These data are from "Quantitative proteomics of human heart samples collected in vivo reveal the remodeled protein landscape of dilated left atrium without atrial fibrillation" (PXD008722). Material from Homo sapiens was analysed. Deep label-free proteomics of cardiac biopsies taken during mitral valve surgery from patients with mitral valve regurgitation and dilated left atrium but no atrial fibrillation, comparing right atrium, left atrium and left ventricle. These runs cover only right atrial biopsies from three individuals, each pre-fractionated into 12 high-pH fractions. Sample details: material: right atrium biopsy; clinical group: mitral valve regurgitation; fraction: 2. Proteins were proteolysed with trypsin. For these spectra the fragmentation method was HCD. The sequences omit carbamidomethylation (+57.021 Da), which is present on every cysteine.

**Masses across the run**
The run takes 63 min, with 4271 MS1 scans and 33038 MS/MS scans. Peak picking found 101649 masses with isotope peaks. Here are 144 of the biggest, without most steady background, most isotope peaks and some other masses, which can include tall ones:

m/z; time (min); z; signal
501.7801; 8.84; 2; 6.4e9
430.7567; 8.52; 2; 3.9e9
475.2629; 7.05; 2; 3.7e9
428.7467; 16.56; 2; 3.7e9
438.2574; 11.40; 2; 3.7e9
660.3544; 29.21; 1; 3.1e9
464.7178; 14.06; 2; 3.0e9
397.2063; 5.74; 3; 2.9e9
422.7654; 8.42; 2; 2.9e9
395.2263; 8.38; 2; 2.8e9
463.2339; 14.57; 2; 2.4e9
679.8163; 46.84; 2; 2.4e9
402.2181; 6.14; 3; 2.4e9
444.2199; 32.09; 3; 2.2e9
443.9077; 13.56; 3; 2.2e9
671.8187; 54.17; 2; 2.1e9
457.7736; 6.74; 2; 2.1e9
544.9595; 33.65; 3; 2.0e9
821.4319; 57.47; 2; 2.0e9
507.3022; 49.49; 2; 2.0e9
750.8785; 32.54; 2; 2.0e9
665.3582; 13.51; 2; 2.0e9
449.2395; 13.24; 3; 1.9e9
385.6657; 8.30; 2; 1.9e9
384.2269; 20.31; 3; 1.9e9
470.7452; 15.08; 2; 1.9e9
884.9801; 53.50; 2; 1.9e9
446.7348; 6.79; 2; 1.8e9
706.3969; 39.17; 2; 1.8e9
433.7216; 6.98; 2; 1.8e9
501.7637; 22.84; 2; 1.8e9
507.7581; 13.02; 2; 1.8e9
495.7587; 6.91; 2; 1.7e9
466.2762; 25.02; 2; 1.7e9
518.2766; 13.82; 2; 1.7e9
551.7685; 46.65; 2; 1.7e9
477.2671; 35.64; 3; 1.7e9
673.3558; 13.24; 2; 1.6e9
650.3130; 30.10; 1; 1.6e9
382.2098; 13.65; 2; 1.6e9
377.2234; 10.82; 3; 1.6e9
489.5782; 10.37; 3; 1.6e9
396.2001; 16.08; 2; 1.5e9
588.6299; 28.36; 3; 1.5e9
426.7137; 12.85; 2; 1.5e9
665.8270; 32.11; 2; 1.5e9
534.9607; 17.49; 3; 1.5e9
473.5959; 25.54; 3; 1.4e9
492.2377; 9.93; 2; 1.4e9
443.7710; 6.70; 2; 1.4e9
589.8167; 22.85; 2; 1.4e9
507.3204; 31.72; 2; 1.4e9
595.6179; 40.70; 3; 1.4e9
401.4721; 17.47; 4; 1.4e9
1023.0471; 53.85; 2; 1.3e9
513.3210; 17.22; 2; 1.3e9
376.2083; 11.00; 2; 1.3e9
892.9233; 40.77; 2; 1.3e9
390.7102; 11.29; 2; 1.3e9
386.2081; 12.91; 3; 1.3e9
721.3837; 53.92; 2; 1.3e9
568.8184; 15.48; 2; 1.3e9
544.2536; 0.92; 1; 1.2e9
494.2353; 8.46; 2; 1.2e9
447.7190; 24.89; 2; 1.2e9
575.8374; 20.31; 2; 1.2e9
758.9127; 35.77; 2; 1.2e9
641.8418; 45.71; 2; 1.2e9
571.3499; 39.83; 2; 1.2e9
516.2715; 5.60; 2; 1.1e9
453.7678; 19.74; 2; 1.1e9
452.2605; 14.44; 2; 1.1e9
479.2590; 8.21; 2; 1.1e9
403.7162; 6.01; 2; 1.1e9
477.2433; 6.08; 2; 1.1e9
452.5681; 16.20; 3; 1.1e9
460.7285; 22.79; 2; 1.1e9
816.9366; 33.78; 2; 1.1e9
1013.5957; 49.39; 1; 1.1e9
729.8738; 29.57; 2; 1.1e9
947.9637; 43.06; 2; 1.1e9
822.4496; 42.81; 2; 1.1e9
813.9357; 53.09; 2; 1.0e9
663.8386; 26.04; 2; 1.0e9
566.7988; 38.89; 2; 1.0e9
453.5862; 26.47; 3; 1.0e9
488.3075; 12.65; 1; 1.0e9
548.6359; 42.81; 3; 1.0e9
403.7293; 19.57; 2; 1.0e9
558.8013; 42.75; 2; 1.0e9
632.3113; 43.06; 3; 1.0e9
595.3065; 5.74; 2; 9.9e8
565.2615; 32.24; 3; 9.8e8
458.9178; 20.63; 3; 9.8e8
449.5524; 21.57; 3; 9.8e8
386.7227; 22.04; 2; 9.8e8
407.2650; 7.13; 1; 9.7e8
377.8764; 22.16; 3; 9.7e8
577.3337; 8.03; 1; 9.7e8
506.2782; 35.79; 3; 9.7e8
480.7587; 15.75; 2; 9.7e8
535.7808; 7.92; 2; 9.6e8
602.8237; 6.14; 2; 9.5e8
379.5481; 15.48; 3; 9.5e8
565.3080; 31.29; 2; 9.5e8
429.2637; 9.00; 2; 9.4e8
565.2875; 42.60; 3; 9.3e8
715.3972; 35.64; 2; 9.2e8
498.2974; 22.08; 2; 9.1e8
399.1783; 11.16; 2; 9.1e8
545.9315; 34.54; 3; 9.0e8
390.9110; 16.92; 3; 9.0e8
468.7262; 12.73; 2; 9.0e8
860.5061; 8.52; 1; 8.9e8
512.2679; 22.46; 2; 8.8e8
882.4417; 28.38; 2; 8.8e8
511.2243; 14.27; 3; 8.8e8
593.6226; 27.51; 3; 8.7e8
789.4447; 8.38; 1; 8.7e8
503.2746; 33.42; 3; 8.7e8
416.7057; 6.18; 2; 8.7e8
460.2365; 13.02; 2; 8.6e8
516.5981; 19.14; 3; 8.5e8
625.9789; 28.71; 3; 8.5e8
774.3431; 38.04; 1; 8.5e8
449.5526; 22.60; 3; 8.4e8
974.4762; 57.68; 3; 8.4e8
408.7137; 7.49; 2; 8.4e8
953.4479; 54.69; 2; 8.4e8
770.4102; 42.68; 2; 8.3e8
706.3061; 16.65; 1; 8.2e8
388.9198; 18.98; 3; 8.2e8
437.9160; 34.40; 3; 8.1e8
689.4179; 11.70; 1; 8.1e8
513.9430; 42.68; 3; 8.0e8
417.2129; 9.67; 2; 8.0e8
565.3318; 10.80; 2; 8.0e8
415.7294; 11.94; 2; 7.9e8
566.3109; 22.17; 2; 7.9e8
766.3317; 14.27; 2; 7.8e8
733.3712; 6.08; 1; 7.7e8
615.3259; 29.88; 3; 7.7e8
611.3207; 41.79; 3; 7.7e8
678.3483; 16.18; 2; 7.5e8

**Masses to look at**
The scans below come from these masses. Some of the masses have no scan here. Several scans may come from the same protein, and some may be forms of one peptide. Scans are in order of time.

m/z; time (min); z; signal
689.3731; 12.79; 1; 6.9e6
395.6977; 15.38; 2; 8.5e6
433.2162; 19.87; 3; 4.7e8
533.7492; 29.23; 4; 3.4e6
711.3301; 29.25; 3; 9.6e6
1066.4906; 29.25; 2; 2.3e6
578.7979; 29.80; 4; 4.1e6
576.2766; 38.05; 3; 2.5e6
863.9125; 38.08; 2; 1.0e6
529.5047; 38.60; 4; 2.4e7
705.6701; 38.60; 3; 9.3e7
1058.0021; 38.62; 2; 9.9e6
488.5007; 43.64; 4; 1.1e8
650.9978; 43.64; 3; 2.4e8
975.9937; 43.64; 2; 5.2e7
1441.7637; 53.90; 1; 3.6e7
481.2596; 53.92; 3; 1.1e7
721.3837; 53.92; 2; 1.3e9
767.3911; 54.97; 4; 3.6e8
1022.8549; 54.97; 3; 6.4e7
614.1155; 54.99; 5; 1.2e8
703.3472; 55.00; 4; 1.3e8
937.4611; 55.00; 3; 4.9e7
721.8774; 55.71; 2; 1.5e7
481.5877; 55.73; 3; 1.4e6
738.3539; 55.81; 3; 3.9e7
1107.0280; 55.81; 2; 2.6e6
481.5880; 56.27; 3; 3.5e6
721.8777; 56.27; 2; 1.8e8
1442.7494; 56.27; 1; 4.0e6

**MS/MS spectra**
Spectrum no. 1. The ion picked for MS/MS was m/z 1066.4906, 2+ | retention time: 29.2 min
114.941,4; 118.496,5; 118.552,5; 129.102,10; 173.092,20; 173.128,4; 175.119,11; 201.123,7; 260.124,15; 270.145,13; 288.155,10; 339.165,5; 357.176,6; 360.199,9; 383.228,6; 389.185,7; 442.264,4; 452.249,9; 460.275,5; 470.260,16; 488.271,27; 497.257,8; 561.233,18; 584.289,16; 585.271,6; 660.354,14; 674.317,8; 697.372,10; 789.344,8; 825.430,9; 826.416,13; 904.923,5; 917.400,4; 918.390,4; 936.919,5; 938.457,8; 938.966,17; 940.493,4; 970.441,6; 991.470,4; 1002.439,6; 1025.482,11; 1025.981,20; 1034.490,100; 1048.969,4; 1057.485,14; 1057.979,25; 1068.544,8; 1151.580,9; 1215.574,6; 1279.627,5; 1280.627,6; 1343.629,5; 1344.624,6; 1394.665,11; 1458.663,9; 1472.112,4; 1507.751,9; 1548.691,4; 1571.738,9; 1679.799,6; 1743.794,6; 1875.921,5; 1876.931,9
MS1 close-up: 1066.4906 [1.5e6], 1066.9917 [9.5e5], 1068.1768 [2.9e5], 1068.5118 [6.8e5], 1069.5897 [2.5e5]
Best candidate: KMEGDLNEM(+15.99)EIQ(+0.98)LSHANR
Posterior probability: 0.95
Source protein: Myosin-6 (MYH6, P13533) (or a close relative)
Labelled peaks: 175.119 = y1+, 360.199 = y3+, 497.257 = y4+, 584.289 = y5+, 697.372 = y6+, 826.416 = y7+, 1068.544 = y9+, 1215.574 = y10+, 1344.624 = y11+, 1458.663 = y12+, 1571.738 = y13+, 1743.794 = y15+, 936.919 = y16++, 1002.439 = y17++, 389.185 = b3+, 561.233 = b5+, 674.317 = b6+, 917.400 = b8+, 1548.691 = b13+, 1151.580 = y10-CH4SO+, 1280.627 = y11-CH4SO+, 1394.665 = y12-CH4SO+, 1507.751 = y13-CH4SO+, 1679.799 = y15-CH4SO+, 904.923 = y16-CH4SO++, 970.441 = y17-CH4SO++, 1034.490 = precursor-CH4SO++, 1057.485 = precursor-H2O++, 1057.979 = precursor-NH3++, 339.165 = internal LNE-H2O, 357.176 = internal LNE

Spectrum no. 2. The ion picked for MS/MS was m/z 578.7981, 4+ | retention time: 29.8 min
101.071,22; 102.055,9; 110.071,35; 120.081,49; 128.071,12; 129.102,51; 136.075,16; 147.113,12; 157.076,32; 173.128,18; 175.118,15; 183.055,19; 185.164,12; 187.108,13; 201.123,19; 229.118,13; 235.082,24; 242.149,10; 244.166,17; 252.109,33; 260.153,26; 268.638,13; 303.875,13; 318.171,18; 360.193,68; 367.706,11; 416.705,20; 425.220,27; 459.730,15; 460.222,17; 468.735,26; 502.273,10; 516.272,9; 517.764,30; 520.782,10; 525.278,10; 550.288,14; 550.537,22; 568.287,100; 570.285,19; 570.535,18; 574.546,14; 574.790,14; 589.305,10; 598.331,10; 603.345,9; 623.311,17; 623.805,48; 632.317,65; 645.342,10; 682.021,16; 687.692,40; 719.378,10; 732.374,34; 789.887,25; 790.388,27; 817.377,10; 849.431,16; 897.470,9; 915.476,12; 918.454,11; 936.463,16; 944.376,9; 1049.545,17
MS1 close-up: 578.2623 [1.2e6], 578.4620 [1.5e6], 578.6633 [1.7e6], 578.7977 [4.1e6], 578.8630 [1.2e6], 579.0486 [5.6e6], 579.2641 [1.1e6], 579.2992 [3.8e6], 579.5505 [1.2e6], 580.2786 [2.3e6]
Best candidate: NHQRVVDSLQTSLDAETRSR
Posterior probability: 0.99
Source protein: Myosin-6 (MYH6, P13533)
Labelled peaks: 175.118 = y1+, 260.153 = y4++, 719.378 = y6+, 360.193 = y6++, 517.764 = y9++, 568.287 = y10++, 632.317 = y11++, 732.374 = y13++, 789.887 = y14++, 687.692 = y18+++, 550.288 = y19++++, 252.109 = b2+, 268.638 = b4++, 318.171 = b5++, 367.706 = b6++, 849.431 = b7+, 425.220 = b7++, 936.463 = b8+, 468.735 = b8++, 1049.545 = b9+, 525.278 = b9++, 589.305 = b10++, 502.273 = y4-NH3+, 817.377 = y7-NH3+, 623.311 = y11-H2O++, 623.805 = y11-NH3++, 235.082 = b2-NH3+, 416.705 = b7-NH3++, 918.454 = b8-H2O+, 459.730 = b8-H2O++, 460.222 = b8-NH3++, 516.272 = b9-H2O++, 173.128 = internal SL-CO, 201.123 = internal SL, 229.118 = internal LD, 242.149 = internal LQ, 101.071 = immonium Q, 102.055 = immonium E, 110.071 = immonium H, 550.537 = y19++++ 13C, 790.388 = y14++ 13C

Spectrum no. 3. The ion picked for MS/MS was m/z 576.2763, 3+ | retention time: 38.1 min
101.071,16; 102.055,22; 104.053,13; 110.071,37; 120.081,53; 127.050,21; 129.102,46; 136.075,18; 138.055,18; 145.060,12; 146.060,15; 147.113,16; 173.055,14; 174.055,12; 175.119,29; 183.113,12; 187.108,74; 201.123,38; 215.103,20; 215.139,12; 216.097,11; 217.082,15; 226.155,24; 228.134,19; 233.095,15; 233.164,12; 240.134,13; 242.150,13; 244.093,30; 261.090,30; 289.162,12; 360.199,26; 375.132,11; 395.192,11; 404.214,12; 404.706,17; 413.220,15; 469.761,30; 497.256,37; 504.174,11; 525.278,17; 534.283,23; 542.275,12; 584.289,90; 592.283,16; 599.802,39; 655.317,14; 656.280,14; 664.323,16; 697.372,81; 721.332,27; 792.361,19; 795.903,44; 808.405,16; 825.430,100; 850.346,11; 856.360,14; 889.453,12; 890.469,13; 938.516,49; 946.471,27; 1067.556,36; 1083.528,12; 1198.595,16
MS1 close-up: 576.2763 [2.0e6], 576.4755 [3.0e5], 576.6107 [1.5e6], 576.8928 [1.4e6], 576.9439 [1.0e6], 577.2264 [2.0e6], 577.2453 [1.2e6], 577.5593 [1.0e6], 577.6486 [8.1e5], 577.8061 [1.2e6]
Against scan 1, the neutral mass is about 405.16 Da lighter. The peaks in common include scan 1's y1+, y3+, y4+, y5+ and y6+.
Best candidate: GDLNEMEIQLSHANR
Posterior probability: 0.99
Source protein: Myosin-6 (MYH6, P13533) (or a close relative)
Labelled peaks: 175.119 = y1+, 289.162 = y2+, 360.199 = y3+, 497.256 = y4+, 584.289 = y5+, 697.372 = y6+, 825.430 = y7+, 413.220 = y7++, 938.516 = y8+, 469.761 = y8++, 1067.556 = y9+, 534.283 = y9++, 1198.595 = y10+, 599.802 = y10++, 664.323 = y11++, 173.055 = b2+, 808.405 = y7-NH3+, 404.214 = y7-H2O++, 404.706 = y7-NH3++, 525.278 = y9-H2O++, 655.317 = y11-H2O++, 145.060 = a2+, 183.113 = internal LS-H2O, 201.123 = internal LS, 216.097 = internal NE-CO, 228.134 = internal LN, 233.095 = internal EM-CO, 242.150 = internal IQ, 244.093 = internal NE, 261.090 = internal EM, 375.132 = internal NEM, 504.174 = internal NEME, 101.071 = immonium Q, 102.055 = immonium E, 104.053 = immonium M, 110.071 = immonium H

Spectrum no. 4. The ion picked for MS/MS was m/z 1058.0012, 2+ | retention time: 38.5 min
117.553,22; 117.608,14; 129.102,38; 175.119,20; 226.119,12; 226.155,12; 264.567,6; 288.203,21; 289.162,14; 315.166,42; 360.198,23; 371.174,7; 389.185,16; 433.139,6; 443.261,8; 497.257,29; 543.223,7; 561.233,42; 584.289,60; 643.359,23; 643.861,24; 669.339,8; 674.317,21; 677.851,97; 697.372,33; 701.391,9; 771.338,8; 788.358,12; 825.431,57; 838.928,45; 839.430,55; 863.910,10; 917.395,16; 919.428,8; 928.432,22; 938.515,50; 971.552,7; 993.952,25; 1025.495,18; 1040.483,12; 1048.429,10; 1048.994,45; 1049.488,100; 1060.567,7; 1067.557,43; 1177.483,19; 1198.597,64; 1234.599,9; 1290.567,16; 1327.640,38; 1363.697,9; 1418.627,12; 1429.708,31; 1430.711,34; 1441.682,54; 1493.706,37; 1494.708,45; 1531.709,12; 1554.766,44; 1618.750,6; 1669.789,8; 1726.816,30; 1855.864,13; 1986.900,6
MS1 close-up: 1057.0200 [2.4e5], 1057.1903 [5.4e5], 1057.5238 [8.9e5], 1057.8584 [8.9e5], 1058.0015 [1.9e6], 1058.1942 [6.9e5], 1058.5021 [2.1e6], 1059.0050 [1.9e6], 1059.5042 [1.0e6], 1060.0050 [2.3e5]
Relative to scan 3, the neutral mass is about 388.18 Da heavier. The peaks in common include scan 3's y3+, y4+, y5+, y6+, y7+, y8+, y9+ and y10+. Shifted by that mass: that scan's b2+ to 561.233 (b5+ here).
Best candidate: KMEGDLNEMEIQLSHANR
Posterior probability: 0.99
Source protein: Myosin-6 (MYH6, P13533) (or a close relative)
Labelled peaks: 175.119 = y1+, 289.162 = y2+, 360.198 = y3+, 497.257 = y4+, 584.289 = y5+, 697.372 = y6+, 825.431 = y7+, 938.515 = y8+, 1067.557 = y9+, 1198.597 = y10+, 1327.640 = y11+, 1441.682 = y12+, 1554.766 = y13+, 1669.789 = y14+, 1726.816 = y15+, 863.910 = y15++, 1855.864 = y16+, 928.432 = y16++, 1986.900 = y17+, 993.952 = y17++, 389.185 = b3+, 561.233 = b5+, 674.317 = b6+, 788.358 = b7+, 917.395 = b8+, 1177.483 = b10+, 1290.567 = b11+, 1418.627 = b12+, 1531.709 = b13+, 1618.750 = b14+, 919.428 = y16-H2O++, 371.174 = b3-H2O+, 543.223 = b5-H2O+, 771.338 = b7-NH3+, 1048.994 = precursor-H2O++, 1049.488 = precursor-NH3++, 433.139 = internal MEGD

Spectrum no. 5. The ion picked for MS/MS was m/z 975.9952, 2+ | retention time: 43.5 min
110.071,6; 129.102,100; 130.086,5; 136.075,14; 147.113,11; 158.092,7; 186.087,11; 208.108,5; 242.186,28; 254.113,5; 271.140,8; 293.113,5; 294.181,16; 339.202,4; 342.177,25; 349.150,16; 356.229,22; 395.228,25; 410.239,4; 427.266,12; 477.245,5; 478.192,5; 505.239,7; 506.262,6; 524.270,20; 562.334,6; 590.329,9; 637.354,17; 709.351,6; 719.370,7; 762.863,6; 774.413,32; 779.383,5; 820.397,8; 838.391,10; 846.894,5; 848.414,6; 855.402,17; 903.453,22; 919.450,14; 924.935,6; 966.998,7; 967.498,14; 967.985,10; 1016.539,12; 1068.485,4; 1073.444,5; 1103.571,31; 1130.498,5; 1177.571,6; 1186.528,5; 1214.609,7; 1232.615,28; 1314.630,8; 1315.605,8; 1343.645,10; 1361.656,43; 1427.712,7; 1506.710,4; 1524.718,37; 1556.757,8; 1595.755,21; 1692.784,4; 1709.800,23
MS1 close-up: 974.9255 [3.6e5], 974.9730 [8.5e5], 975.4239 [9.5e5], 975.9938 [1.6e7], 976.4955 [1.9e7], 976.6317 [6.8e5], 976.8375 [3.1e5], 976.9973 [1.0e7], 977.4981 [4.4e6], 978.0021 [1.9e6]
Best candidate: LKNAYEESLEHLETFK
Posterior probability: 0.99
Source protein: Myosin-6 (MYH6, P13533) (or a close relative)
Labelled peaks: 147.113 = y1+, 294.181 = y2+, 395.228 = y3+, 524.270 = y4+, 637.354 = y5+, 774.413 = y6+, 903.453 = y7+, 1016.539 = y8+, 1103.571 = y9+, 1232.615 = y10+, 1361.656 = y11+, 1524.718 = y12+, 762.863 = y12++, 1595.755 = y13+, 1709.800 = y14+, 855.402 = y14++, 919.450 = y15++, 242.186 = b2+, 356.229 = b3+, 427.266 = b4+, 590.329 = b5+, 719.370 = b6+, 848.414 = b7+, 1177.571 = b10+, 1314.630 = b11+, 1427.712 = b12+, 1556.757 = b13+, 129.102 = y1-H2O+, 130.086 = y1-NH3+, 506.262 = y4-H2O+, 1214.609 = y10-H2O+, 1343.645 = y11-H2O+, 1506.710 = y12-H2O+, 1692.784 = y14-NH3+, 846.894 = y14-NH3++, 339.202 = b3-NH3+, 410.239 = b4-NH3+, 820.397 = b14-H2O++, 562.334 = a5+, 158.092 = internal NA-CO, 186.087 = internal NA, 293.113 = internal YE, 349.150 = internal NAY, 477.245 = internal KNAY, 478.192 = internal NAYE, 110.071 = immonium H, 136.075 = immonium Y

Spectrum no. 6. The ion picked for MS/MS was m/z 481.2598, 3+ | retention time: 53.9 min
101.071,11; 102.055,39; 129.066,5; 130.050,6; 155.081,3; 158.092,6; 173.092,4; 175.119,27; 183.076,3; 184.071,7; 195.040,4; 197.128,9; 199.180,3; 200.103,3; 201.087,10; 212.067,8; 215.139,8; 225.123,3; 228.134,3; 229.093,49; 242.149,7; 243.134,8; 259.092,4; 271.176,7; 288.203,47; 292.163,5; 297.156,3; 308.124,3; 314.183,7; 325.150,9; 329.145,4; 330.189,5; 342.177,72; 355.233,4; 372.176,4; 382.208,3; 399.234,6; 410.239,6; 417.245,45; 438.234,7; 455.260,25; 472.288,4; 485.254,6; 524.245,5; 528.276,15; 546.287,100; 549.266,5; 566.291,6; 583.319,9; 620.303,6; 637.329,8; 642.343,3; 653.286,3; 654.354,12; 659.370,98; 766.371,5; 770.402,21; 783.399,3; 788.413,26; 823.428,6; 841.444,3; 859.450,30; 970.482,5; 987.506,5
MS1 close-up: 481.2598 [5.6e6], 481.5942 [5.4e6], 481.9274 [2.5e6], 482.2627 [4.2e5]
Best candidate: NNLLQAELEELR
Posterior probability: 0.99
Source protein: Myosin-6 (MYH6, P13533) (or a close relative)
Labelled peaks: 175.119 = y1+, 288.203 = y2+, 417.245 = y3+, 546.287 = y4+, 659.370 = y5+, 330.189 = y5++, 788.413 = y6+, 859.450 = y7+, 987.506 = y8+, 229.093 = b2+, 342.177 = b3+, 455.260 = b4+, 583.319 = b5+, 654.354 = b6+, 783.399 = b7+, 158.092 = y1-NH3+, 271.176 = y2-NH3+, 399.234 = y3-H2O+, 528.276 = y4-H2O+, 642.343 = y5-NH3+, 770.402 = y6-H2O+, 841.444 = y7-H2O+, 970.482 = y8-NH3+, 485.254 = y8-H2O++, 212.067 = b2-NH3+, 325.150 = b3-NH3+, 438.234 = b4-NH3+, 566.291 = b5-NH3+, 637.329 = b6-NH3+, 766.371 = b7-NH3+, 314.183 = a3+, 173.092 = internal AE-CO, 183.076 = internal AE-H2O, 200.103 = internal QA, 201.087 = internal AE, 215.139 = internal EL-CO, 225.123 = internal EL-H2O, 228.134 = internal NL, 242.149 = internal LQ, 243.134 = internal EL, 259.092 = internal EE, 329.145 = internal QAE, 355.233 = internal LLQ, 372.176 = internal ELE, 101.071 = immonium Q, 102.055 = immonium E

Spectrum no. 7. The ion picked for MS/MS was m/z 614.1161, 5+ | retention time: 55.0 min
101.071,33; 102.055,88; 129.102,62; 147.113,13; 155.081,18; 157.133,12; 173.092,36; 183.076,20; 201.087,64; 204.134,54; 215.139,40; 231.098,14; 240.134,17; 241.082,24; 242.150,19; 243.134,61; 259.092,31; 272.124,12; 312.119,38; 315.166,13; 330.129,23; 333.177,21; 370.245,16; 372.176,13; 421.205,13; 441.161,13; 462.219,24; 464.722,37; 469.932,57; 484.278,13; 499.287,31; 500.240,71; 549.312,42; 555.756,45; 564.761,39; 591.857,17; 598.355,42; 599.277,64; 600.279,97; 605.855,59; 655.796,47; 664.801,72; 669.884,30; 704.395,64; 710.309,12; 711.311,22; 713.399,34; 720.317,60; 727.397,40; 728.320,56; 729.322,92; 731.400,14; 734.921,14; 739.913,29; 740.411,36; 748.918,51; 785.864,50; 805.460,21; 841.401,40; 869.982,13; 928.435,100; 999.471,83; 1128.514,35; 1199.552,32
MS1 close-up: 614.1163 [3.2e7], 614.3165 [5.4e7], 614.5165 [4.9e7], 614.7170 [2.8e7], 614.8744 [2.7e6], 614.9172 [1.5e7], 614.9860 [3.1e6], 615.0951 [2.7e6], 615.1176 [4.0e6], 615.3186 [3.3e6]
Best candidate: KQLEVEKLELQSALEEAEASLEHEEGK
Posterior probability: 0.99
Source protein: Myosin-6 (MYH6, P13533)
Labelled peaks: 147.113 = y1+, 204.134 = y2+, 333.177 = y3+, 462.219 = y4+, 599.277 = y5+, 728.320 = y6+, 841.401 = y7+, 421.205 = y7++, 928.435 = y8+, 464.722 = y8++, 999.471 = y9+, 500.240 = y9++, 1128.514 = y10+, 564.761 = y10++, 1199.552 = y11+, 600.279 = y11++, 664.801 = y12++, 729.322 = y13++, 785.864 = y14++, 370.245 = b3+, 499.287 = b4+, 598.355 = b5+, 727.397 = b6+, 549.312 = b9++, 605.855 = b10++, 669.884 = b11++, 713.399 = b12++, 748.918 = b13++, 805.460 = b14++, 869.982 = b15++, 129.102 = y1-H2O+, 315.166 = y3-H2O+, 710.309 = y6-H2O+, 555.756 = y10-H2O++, 655.796 = y12-H2O++, 720.317 = y13-H2O++, 240.134 = b2-NH3+, 704.395 = b12-H2O++, 739.913 = b13-H2O++, 740.411 = b13-NH3++, 173.092 = internal EA-CO, 183.076 = internal EA-H2O, 201.087 = internal EA, 215.139 = internal LE-CO, 231.098 = internal EE-CO, 241.082 = internal EE-H2O, 242.150 = internal QL, 243.134 = internal LE, 259.092 = internal EE, 272.124 = internal AEA, 312.119 = internal EEA-H2O, 330.129 = internal EEA, 372.176 = internal LEE, 484.278 = internal LELQ, 101.071 = immonium Q, 102.055 = immonium E

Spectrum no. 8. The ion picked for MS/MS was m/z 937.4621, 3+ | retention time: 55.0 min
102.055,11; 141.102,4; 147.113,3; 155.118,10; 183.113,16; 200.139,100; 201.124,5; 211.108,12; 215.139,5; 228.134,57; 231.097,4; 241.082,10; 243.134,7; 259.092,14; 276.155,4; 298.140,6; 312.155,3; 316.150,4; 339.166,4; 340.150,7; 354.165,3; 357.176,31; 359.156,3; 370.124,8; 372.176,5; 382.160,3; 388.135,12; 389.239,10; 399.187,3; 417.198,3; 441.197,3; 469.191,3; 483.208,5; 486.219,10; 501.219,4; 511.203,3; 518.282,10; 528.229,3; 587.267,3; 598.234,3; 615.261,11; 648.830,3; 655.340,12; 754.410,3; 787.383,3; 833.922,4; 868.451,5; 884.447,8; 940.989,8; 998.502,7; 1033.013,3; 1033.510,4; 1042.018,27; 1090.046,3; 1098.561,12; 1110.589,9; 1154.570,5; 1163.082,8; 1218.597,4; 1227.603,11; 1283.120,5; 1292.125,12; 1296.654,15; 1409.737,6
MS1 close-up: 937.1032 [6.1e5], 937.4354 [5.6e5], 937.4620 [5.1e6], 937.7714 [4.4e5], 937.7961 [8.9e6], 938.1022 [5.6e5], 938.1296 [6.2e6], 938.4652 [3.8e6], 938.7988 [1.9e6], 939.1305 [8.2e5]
Best candidate: NLQ(+0.98)EEISDLTEQLGEGGKNVHELEK
Posterior probability: 0.99
Source protein: Myosin-6 (MYH6, P13533)
Labelled peaks: 147.113 = y1+, 276.155 = y2+, 389.239 = y3+, 518.282 = y4+, 655.340 = y5+, 754.410 = y6+, 868.451 = y7+, 1110.589 = y10+, 1296.654 = y12+, 648.830 = y12++, 1409.737 = y13+, 833.922 = y15++, 884.447 = y16++, 940.989 = y17++, 998.502 = y18++, 1042.018 = y19++, 1098.561 = y20++, 1163.082 = y21++, 1227.603 = y22++, 1292.125 = y23++, 228.134 = b2+, 357.176 = b3+, 486.219 = b4+, 615.261 = b5+, 1033.013 = y19-H2O++, 1033.510 = y19-NH3++, 1090.046 = y20-NH3++, 1154.570 = y21-NH3++, 1218.597 = y22-H2O++, 1283.120 = y23-H2O++, 211.108 = b2-NH3+, 339.166 = b3-H2O+, 340.150 = b3-NH3+, 469.191 = b4-NH3+, 598.234 = b5-NH3+, 200.139 = a2+, 587.267 = a5+, 183.113 = internal IS-H2O, 201.124 = internal IS, 215.139 = internal LT, 231.097 = internal TE, 241.082 = internal Q(+0.98)E-H2O, 243.134 = internal LQ(+0.98), 259.092 = internal Q(+0.98)E, 298.140 = internal ISD-H2O, 316.150 = internal ISD, 354.165 = internal LQ(+0.98)E-H2O, 359.156 = internal TEQ, 370.124 = internal Q(+0.98)EE-H2O, 372.176 = internal LQ(+0.98)E, 388.135 = internal Q(+0.98)EE, 417.198 = internal SDLT, 501.219 = internal LQ(+0.98)EE, 102.055 = immonium E

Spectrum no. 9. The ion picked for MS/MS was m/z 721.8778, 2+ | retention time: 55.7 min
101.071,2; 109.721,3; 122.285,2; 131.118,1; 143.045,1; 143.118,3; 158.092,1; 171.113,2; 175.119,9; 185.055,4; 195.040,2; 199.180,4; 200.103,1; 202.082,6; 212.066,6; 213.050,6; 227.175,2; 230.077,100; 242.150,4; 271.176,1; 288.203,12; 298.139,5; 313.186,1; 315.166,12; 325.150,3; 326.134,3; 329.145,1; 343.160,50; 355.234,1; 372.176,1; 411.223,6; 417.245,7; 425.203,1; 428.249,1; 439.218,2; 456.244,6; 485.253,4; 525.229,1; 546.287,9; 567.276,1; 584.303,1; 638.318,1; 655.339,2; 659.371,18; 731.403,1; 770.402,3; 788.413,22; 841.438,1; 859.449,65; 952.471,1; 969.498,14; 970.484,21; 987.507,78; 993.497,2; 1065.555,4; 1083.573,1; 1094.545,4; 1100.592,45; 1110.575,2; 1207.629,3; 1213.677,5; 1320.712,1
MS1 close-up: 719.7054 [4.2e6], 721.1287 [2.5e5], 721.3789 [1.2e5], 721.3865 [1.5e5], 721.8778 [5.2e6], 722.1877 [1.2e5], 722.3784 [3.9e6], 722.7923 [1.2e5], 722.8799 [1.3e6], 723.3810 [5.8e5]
Compared with scan 6, the neutral mass is about 0.98 Da heavier. Recurring here: that scan's y1+, y2+, y3+, y4+, y5+, y6+, y7+ and y8+. Moved by the same mass: that scan's b2+ to 230.077, b3+ to 343.160, b4+ to 456.244, b5+ to 584.303, b6+ to 655.339.
Best candidate: NN(+0.98)LLQAELEELR
Posterior probability: 0.85
Competing matches: N(+0.98)NLLQAELEELR [0.15]
These differ only in where the modification sits.
Source protein: Myosin-6 (MYH6, P13533) (or a close relative)
Labelled peaks, assuming the first: 175.119 = y1+, 288.203 = y2+, 417.245 = y3+, 546.287 = y4+, 659.371 = y5+, 788.413 = y6+, 859.449 = y7+, 987.507 = y8+, 1100.592 = y9+, 1213.677 = y10+, 230.077 = b2+, 343.160 = b3+, 456.244 = b4+, 584.303 = b5+, 655.339 = b6+, 158.092 = y1-NH3+, 271.176 = y2-NH3+, 770.402 = y6-H2O+, 841.438 = y7-H2O+, 969.498 = y8-H2O+, 970.484 = y8-NH3+, 485.253 = y8-H2O++, 1083.573 = y9-NH3+, 212.066 = b2-H2O+, 213.050 = b2-NH3+, 325.150 = b3-H2O+, 326.134 = b3-NH3+, 439.218 = b4-NH3+, 567.276 = b5-NH3+, 638.318 = b6-NH3+, 202.082 = a2+, 315.166 = a3+, 428.249 = a4+, 199.180 = internal LL-CO, 200.103 = internal QA, 227.175 = internal LL, 242.150 = internal LQ, 313.186 = internal LQA, 329.145 = internal QAE, 355.234 = internal LLQ, 372.176 = internal ELE, 101.071 = immonium Q

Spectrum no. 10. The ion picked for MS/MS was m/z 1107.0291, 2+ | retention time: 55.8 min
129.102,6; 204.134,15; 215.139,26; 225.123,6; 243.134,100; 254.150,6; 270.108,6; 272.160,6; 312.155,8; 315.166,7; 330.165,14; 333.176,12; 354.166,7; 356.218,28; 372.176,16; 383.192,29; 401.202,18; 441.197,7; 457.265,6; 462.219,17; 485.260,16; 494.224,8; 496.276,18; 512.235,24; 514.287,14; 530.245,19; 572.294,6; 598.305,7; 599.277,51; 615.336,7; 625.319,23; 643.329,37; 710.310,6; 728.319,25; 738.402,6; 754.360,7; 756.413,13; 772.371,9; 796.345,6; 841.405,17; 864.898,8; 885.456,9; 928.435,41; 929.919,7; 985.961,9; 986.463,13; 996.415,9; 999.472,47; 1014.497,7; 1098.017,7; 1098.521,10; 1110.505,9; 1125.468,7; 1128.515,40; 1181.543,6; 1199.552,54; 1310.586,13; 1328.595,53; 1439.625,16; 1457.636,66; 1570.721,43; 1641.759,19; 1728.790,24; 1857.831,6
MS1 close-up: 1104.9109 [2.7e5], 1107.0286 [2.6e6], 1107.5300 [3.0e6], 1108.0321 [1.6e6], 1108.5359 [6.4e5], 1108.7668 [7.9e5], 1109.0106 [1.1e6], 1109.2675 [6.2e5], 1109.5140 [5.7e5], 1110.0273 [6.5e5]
Against scan 7, this peptide measures about 853.50 Da lighter. Shared peaks include that scan's y4+, y5+, y6+, y7+, y8+, y9+, y10+ and y11+.
Best candidate: LELQ(+0.98)SALEEAEASLEHEEGK
Posterior probability: 0.99
Source protein: Myosin-6 (MYH6, P13533)
Labelled peaks: 204.134 = y2+, 333.176 = y3+, 462.219 = y4+, 599.277 = y5+, 728.319 = y6+, 841.405 = y7+, 928.435 = y8+, 999.472 = y9+, 1128.515 = y10+, 1199.552 = y11+, 1328.595 = y12+, 1457.636 = y13+, 1570.721 = y14+, 1641.759 = y15+, 1728.790 = y16+, 864.898 = y16++, 1857.831 = y17+, 985.961 = y18++, 243.134 = b2+, 356.218 = b3+, 485.260 = b4+, 572.294 = b5+, 643.329 = b6+, 756.413 = b7+, 885.456 = b8+, 1014.497 = b9+, 129.102 = y1-H2O+, 315.166 = y3-H2O+, 710.310 = y6-H2O+, 1110.505 = y10-H2O+, 1181.543 = y11-H2O+, 1310.586 = y12-H2O+, 1439.625 = y13-H2O+, 225.123 = b2-H2O+, 625.319 = b6-H2O+, 738.402 = b7-H2O+, 215.139 = a2+, 457.265 = a4+, 615.336 = a6+, 1098.017 = precursor-H2O++, 1098.521 = precursor-NH3++, 254.150 = internal SAL-H2O, 272.160 = internal SAL, 312.155 = internal LQ(+0.98)S-H2O, 330.165 = internal LQ(+0.98)S, 354.166 = internal ELQ(+0.98)-H2O, 372.176 = internal ELQ(+0.98), 401.202 = internal LQ(+0.98)SA, 986.463 = y18++ 13C

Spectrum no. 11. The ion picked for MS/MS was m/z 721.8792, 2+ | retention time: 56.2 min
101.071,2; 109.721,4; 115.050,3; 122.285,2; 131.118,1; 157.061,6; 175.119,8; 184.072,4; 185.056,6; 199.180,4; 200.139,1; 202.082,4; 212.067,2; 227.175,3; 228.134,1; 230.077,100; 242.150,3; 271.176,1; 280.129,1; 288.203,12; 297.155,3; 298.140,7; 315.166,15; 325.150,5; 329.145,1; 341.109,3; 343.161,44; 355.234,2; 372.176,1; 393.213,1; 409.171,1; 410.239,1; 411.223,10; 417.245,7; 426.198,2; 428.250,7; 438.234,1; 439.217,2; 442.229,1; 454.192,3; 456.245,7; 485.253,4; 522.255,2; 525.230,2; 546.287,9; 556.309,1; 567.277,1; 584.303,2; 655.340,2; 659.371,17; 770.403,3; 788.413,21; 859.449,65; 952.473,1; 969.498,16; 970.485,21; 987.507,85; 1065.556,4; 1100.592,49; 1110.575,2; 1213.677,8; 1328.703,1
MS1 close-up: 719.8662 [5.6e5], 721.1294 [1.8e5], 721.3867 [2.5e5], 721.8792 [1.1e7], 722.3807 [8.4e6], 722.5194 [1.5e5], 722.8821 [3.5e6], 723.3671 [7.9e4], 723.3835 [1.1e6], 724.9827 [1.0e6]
The same precursor as scan 9. The peaks in common include that scan's y3+, y4+, y5+, y6+, y7+, y8+, y9+ and y10+.
Best candidate: NN(+0.98)LLQAELEELR
Posterior probability: 0.98
Source protein: Myosin-6 (MYH6, P13533) (or a close relative)
Labelled peaks: 175.119 = y1+, 288.203 = y2+, 417.245 = y3+, 546.287 = y4+, 659.371 = y5+, 788.413 = y6+, 859.449 = y7+, 987.507 = y8+, 1100.592 = y9+, 1213.677 = y10+, 1328.703 = y11+, 230.077 = b2+, 343.161 = b3+, 456.245 = b4+, 584.303 = b5+, 655.340 = b6+, 271.176 = y2-NH3+, 770.403 = y6-H2O+, 969.498 = y8-H2O+, 970.485 = y8-NH3+, 485.253 = y8-H2O++, 212.067 = b2-H2O+, 325.150 = b3-H2O+, 438.234 = b4-H2O+, 439.217 = b4-NH3+, 567.277 = b5-NH3+, 202.082 = a2+, 315.166 = a3+, 428.250 = a4+, 556.309 = a5+, 199.180 = internal LL-CO, 227.175 = internal LL, 242.150 = internal LQ, 329.145 = internal QAE, 355.234 = internal LLQ, 372.176 = internal ELE, 442.229 = internal LQAE, 101.071 = immonium Q

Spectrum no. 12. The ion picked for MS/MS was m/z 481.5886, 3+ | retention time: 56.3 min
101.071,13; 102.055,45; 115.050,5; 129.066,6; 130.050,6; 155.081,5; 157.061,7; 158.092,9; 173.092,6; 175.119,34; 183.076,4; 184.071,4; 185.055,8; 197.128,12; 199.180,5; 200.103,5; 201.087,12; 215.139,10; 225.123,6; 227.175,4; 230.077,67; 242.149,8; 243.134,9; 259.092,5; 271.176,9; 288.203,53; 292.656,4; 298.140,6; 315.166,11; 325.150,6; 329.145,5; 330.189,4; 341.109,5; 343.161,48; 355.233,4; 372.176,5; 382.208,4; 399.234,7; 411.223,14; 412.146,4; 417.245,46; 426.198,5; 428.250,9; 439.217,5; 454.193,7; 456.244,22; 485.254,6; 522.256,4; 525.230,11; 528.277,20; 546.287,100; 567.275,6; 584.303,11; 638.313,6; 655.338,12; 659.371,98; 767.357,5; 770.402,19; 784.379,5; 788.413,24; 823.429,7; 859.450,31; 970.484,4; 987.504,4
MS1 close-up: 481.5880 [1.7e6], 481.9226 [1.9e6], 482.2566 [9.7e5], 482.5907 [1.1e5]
Same neutral mass as scan 11, in a different charge state and at about the same time. The peaks in common include that scan's y1+, y2+, y3+, y4+, y5+, y6+, y7+ and y8+.
Best candidate: NN(+0.98)LLQAELEELR
Posterior probability: 0.85
Competing matches: N(+0.98)NLLQAELEELR [0.15]
These differ only in where the modification sits.
Source protein: Myosin-6 (MYH6, P13533) (or a close relative)
Labelled peaks, assuming the first: 175.119 = y1+, 288.203 = y2+, 417.245 = y3+, 546.287 = y4+, 659.371 = y5+, 330.189 = y5++, 788.413 = y6+, 859.450 = y7+, 987.504 = y8+, 230.077 = b2+, 343.161 = b3+, 456.244 = b4+, 584.303 = b5+, 655.338 = b6+, 784.379 = b7+, 158.092 = y1-NH3+, 271.176 = y2-NH3+, 399.234 = y3-H2O+, 528.277 = y4-H2O+, 770.402 = y6-H2O+, 970.484 = y8-NH3+, 485.254 = y8-H2O++, 325.150 = b3-H2O+, 439.217 = b4-NH3+, 567.275 = b5-NH3+, 638.313 = b6-NH3+, 767.357 = b7-NH3+, 315.166 = a3+, 428.250 = a4+, 173.092 = internal AE-CO, 183.076 = internal AE-H2O, 199.180 = internal LL-CO, 200.103 = internal QA, 201.087 = internal AE, 215.139 = internal EL-CO, 225.123 = internal EL-H2O, 227.175 = internal LL, 242.149 = internal LQ, 243.134 = internal EL, 259.092 = internal EE, 329.145 = internal QAE, 355.233 = internal LLQ, 372.176 = internal ELE, 101.071 = immonium Q, 102.055 = immonium E

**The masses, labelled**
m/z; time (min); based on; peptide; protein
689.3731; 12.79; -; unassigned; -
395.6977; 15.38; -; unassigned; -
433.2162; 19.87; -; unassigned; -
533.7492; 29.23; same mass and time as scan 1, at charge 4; KMEGDLNEM(+15.99)EIQ(+0.98)LSHANR; MYH6 (or a close relative)
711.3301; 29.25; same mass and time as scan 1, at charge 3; KMEGDLNEM(+15.99)EIQ(+0.98)LSHANR; MYH6 (or a close relative)
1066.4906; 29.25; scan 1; KMEGDLNEM(+15.99)EIQ(+0.98)LSHANR; MYH6 (or a close relative)
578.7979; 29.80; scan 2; NHQRVVDSLQTSLDAETRSR; MYH6
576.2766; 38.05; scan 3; GDLNEMEIQLSHANR; MYH6 (or a close relative)
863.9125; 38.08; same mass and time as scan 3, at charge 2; GDLNEMEIQLSHANR; MYH6 (or a close relative)
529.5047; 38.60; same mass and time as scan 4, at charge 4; KMEGDLNEMEIQLSHANR; MYH6 (or a close relative)
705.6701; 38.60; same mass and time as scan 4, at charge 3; KMEGDLNEMEIQLSHANR; MYH6 (or a close relative)
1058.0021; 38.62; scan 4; KMEGDLNEMEIQLSHANR; MYH6 (or a close relative)
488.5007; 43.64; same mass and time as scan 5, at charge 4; LKNAYEESLEHLETFK; MYH6 (or a close relative)
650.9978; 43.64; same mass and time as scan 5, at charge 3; LKNAYEESLEHLETFK; MYH6 (or a close relative)
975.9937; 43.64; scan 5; LKNAYEESLEHLETFK; MYH6 (or a close relative)
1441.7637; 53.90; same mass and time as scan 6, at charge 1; NNLLQAELEELR; MYH6 (or a close relative)
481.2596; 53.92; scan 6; NNLLQAELEELR; MYH6 (or a close relative)
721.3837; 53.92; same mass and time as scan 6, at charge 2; NNLLQAELEELR; MYH6 (or a close relative)
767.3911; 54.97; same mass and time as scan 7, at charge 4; KQLEVEKLELQSALEEAEASLEHEEGK; MYH6
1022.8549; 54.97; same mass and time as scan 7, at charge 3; KQLEVEKLELQSALEEAEASLEHEEGK; MYH6
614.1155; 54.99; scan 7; KQLEVEKLELQSALEEAEASLEHEEGK; MYH6
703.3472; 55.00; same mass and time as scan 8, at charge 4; NLQ(+0.98)EEISDLTEQLGEGGKNVHELEK; MYH6
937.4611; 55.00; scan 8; NLQ(+0.98)EEISDLTEQLGEGGKNVHELEK; MYH6
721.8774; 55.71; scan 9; NN(+0.98)LLQAELEELR (site uncertain); MYH6 (or a close relative)
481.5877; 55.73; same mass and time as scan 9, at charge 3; NN(+0.98)LLQAELEELR (site uncertain); MYH6 (or a close relative)
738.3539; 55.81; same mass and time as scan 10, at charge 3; LELQ(+0.98)SALEEAEASLEHEEGK; MYH6
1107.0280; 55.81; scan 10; LELQ(+0.98)SALEEAEASLEHEEGK; MYH6
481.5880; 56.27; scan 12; NN(+0.98)LLQAELEELR (site uncertain); MYH6 (or a close relative)
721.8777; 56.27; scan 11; NN(+0.98)LLQAELEELR; MYH6 (or a close relative)
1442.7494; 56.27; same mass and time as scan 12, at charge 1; NN(+0.98)LLQAELEELR (site uncertain); MYH6 (or a close relative)

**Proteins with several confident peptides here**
- Scans 1, 2, 3, 4, 5, 6, 7, 8, 9, 10, 11 and 12: 8 peptides of Myosin-6 (MYH6, P13533). These scans cover residues 1486-1501, 1506-1530, 1533-1559, 1591-1610, 1619-1636 and 1680-1691 of its 1939 residues. 4 of the peptides could also come from a close relative.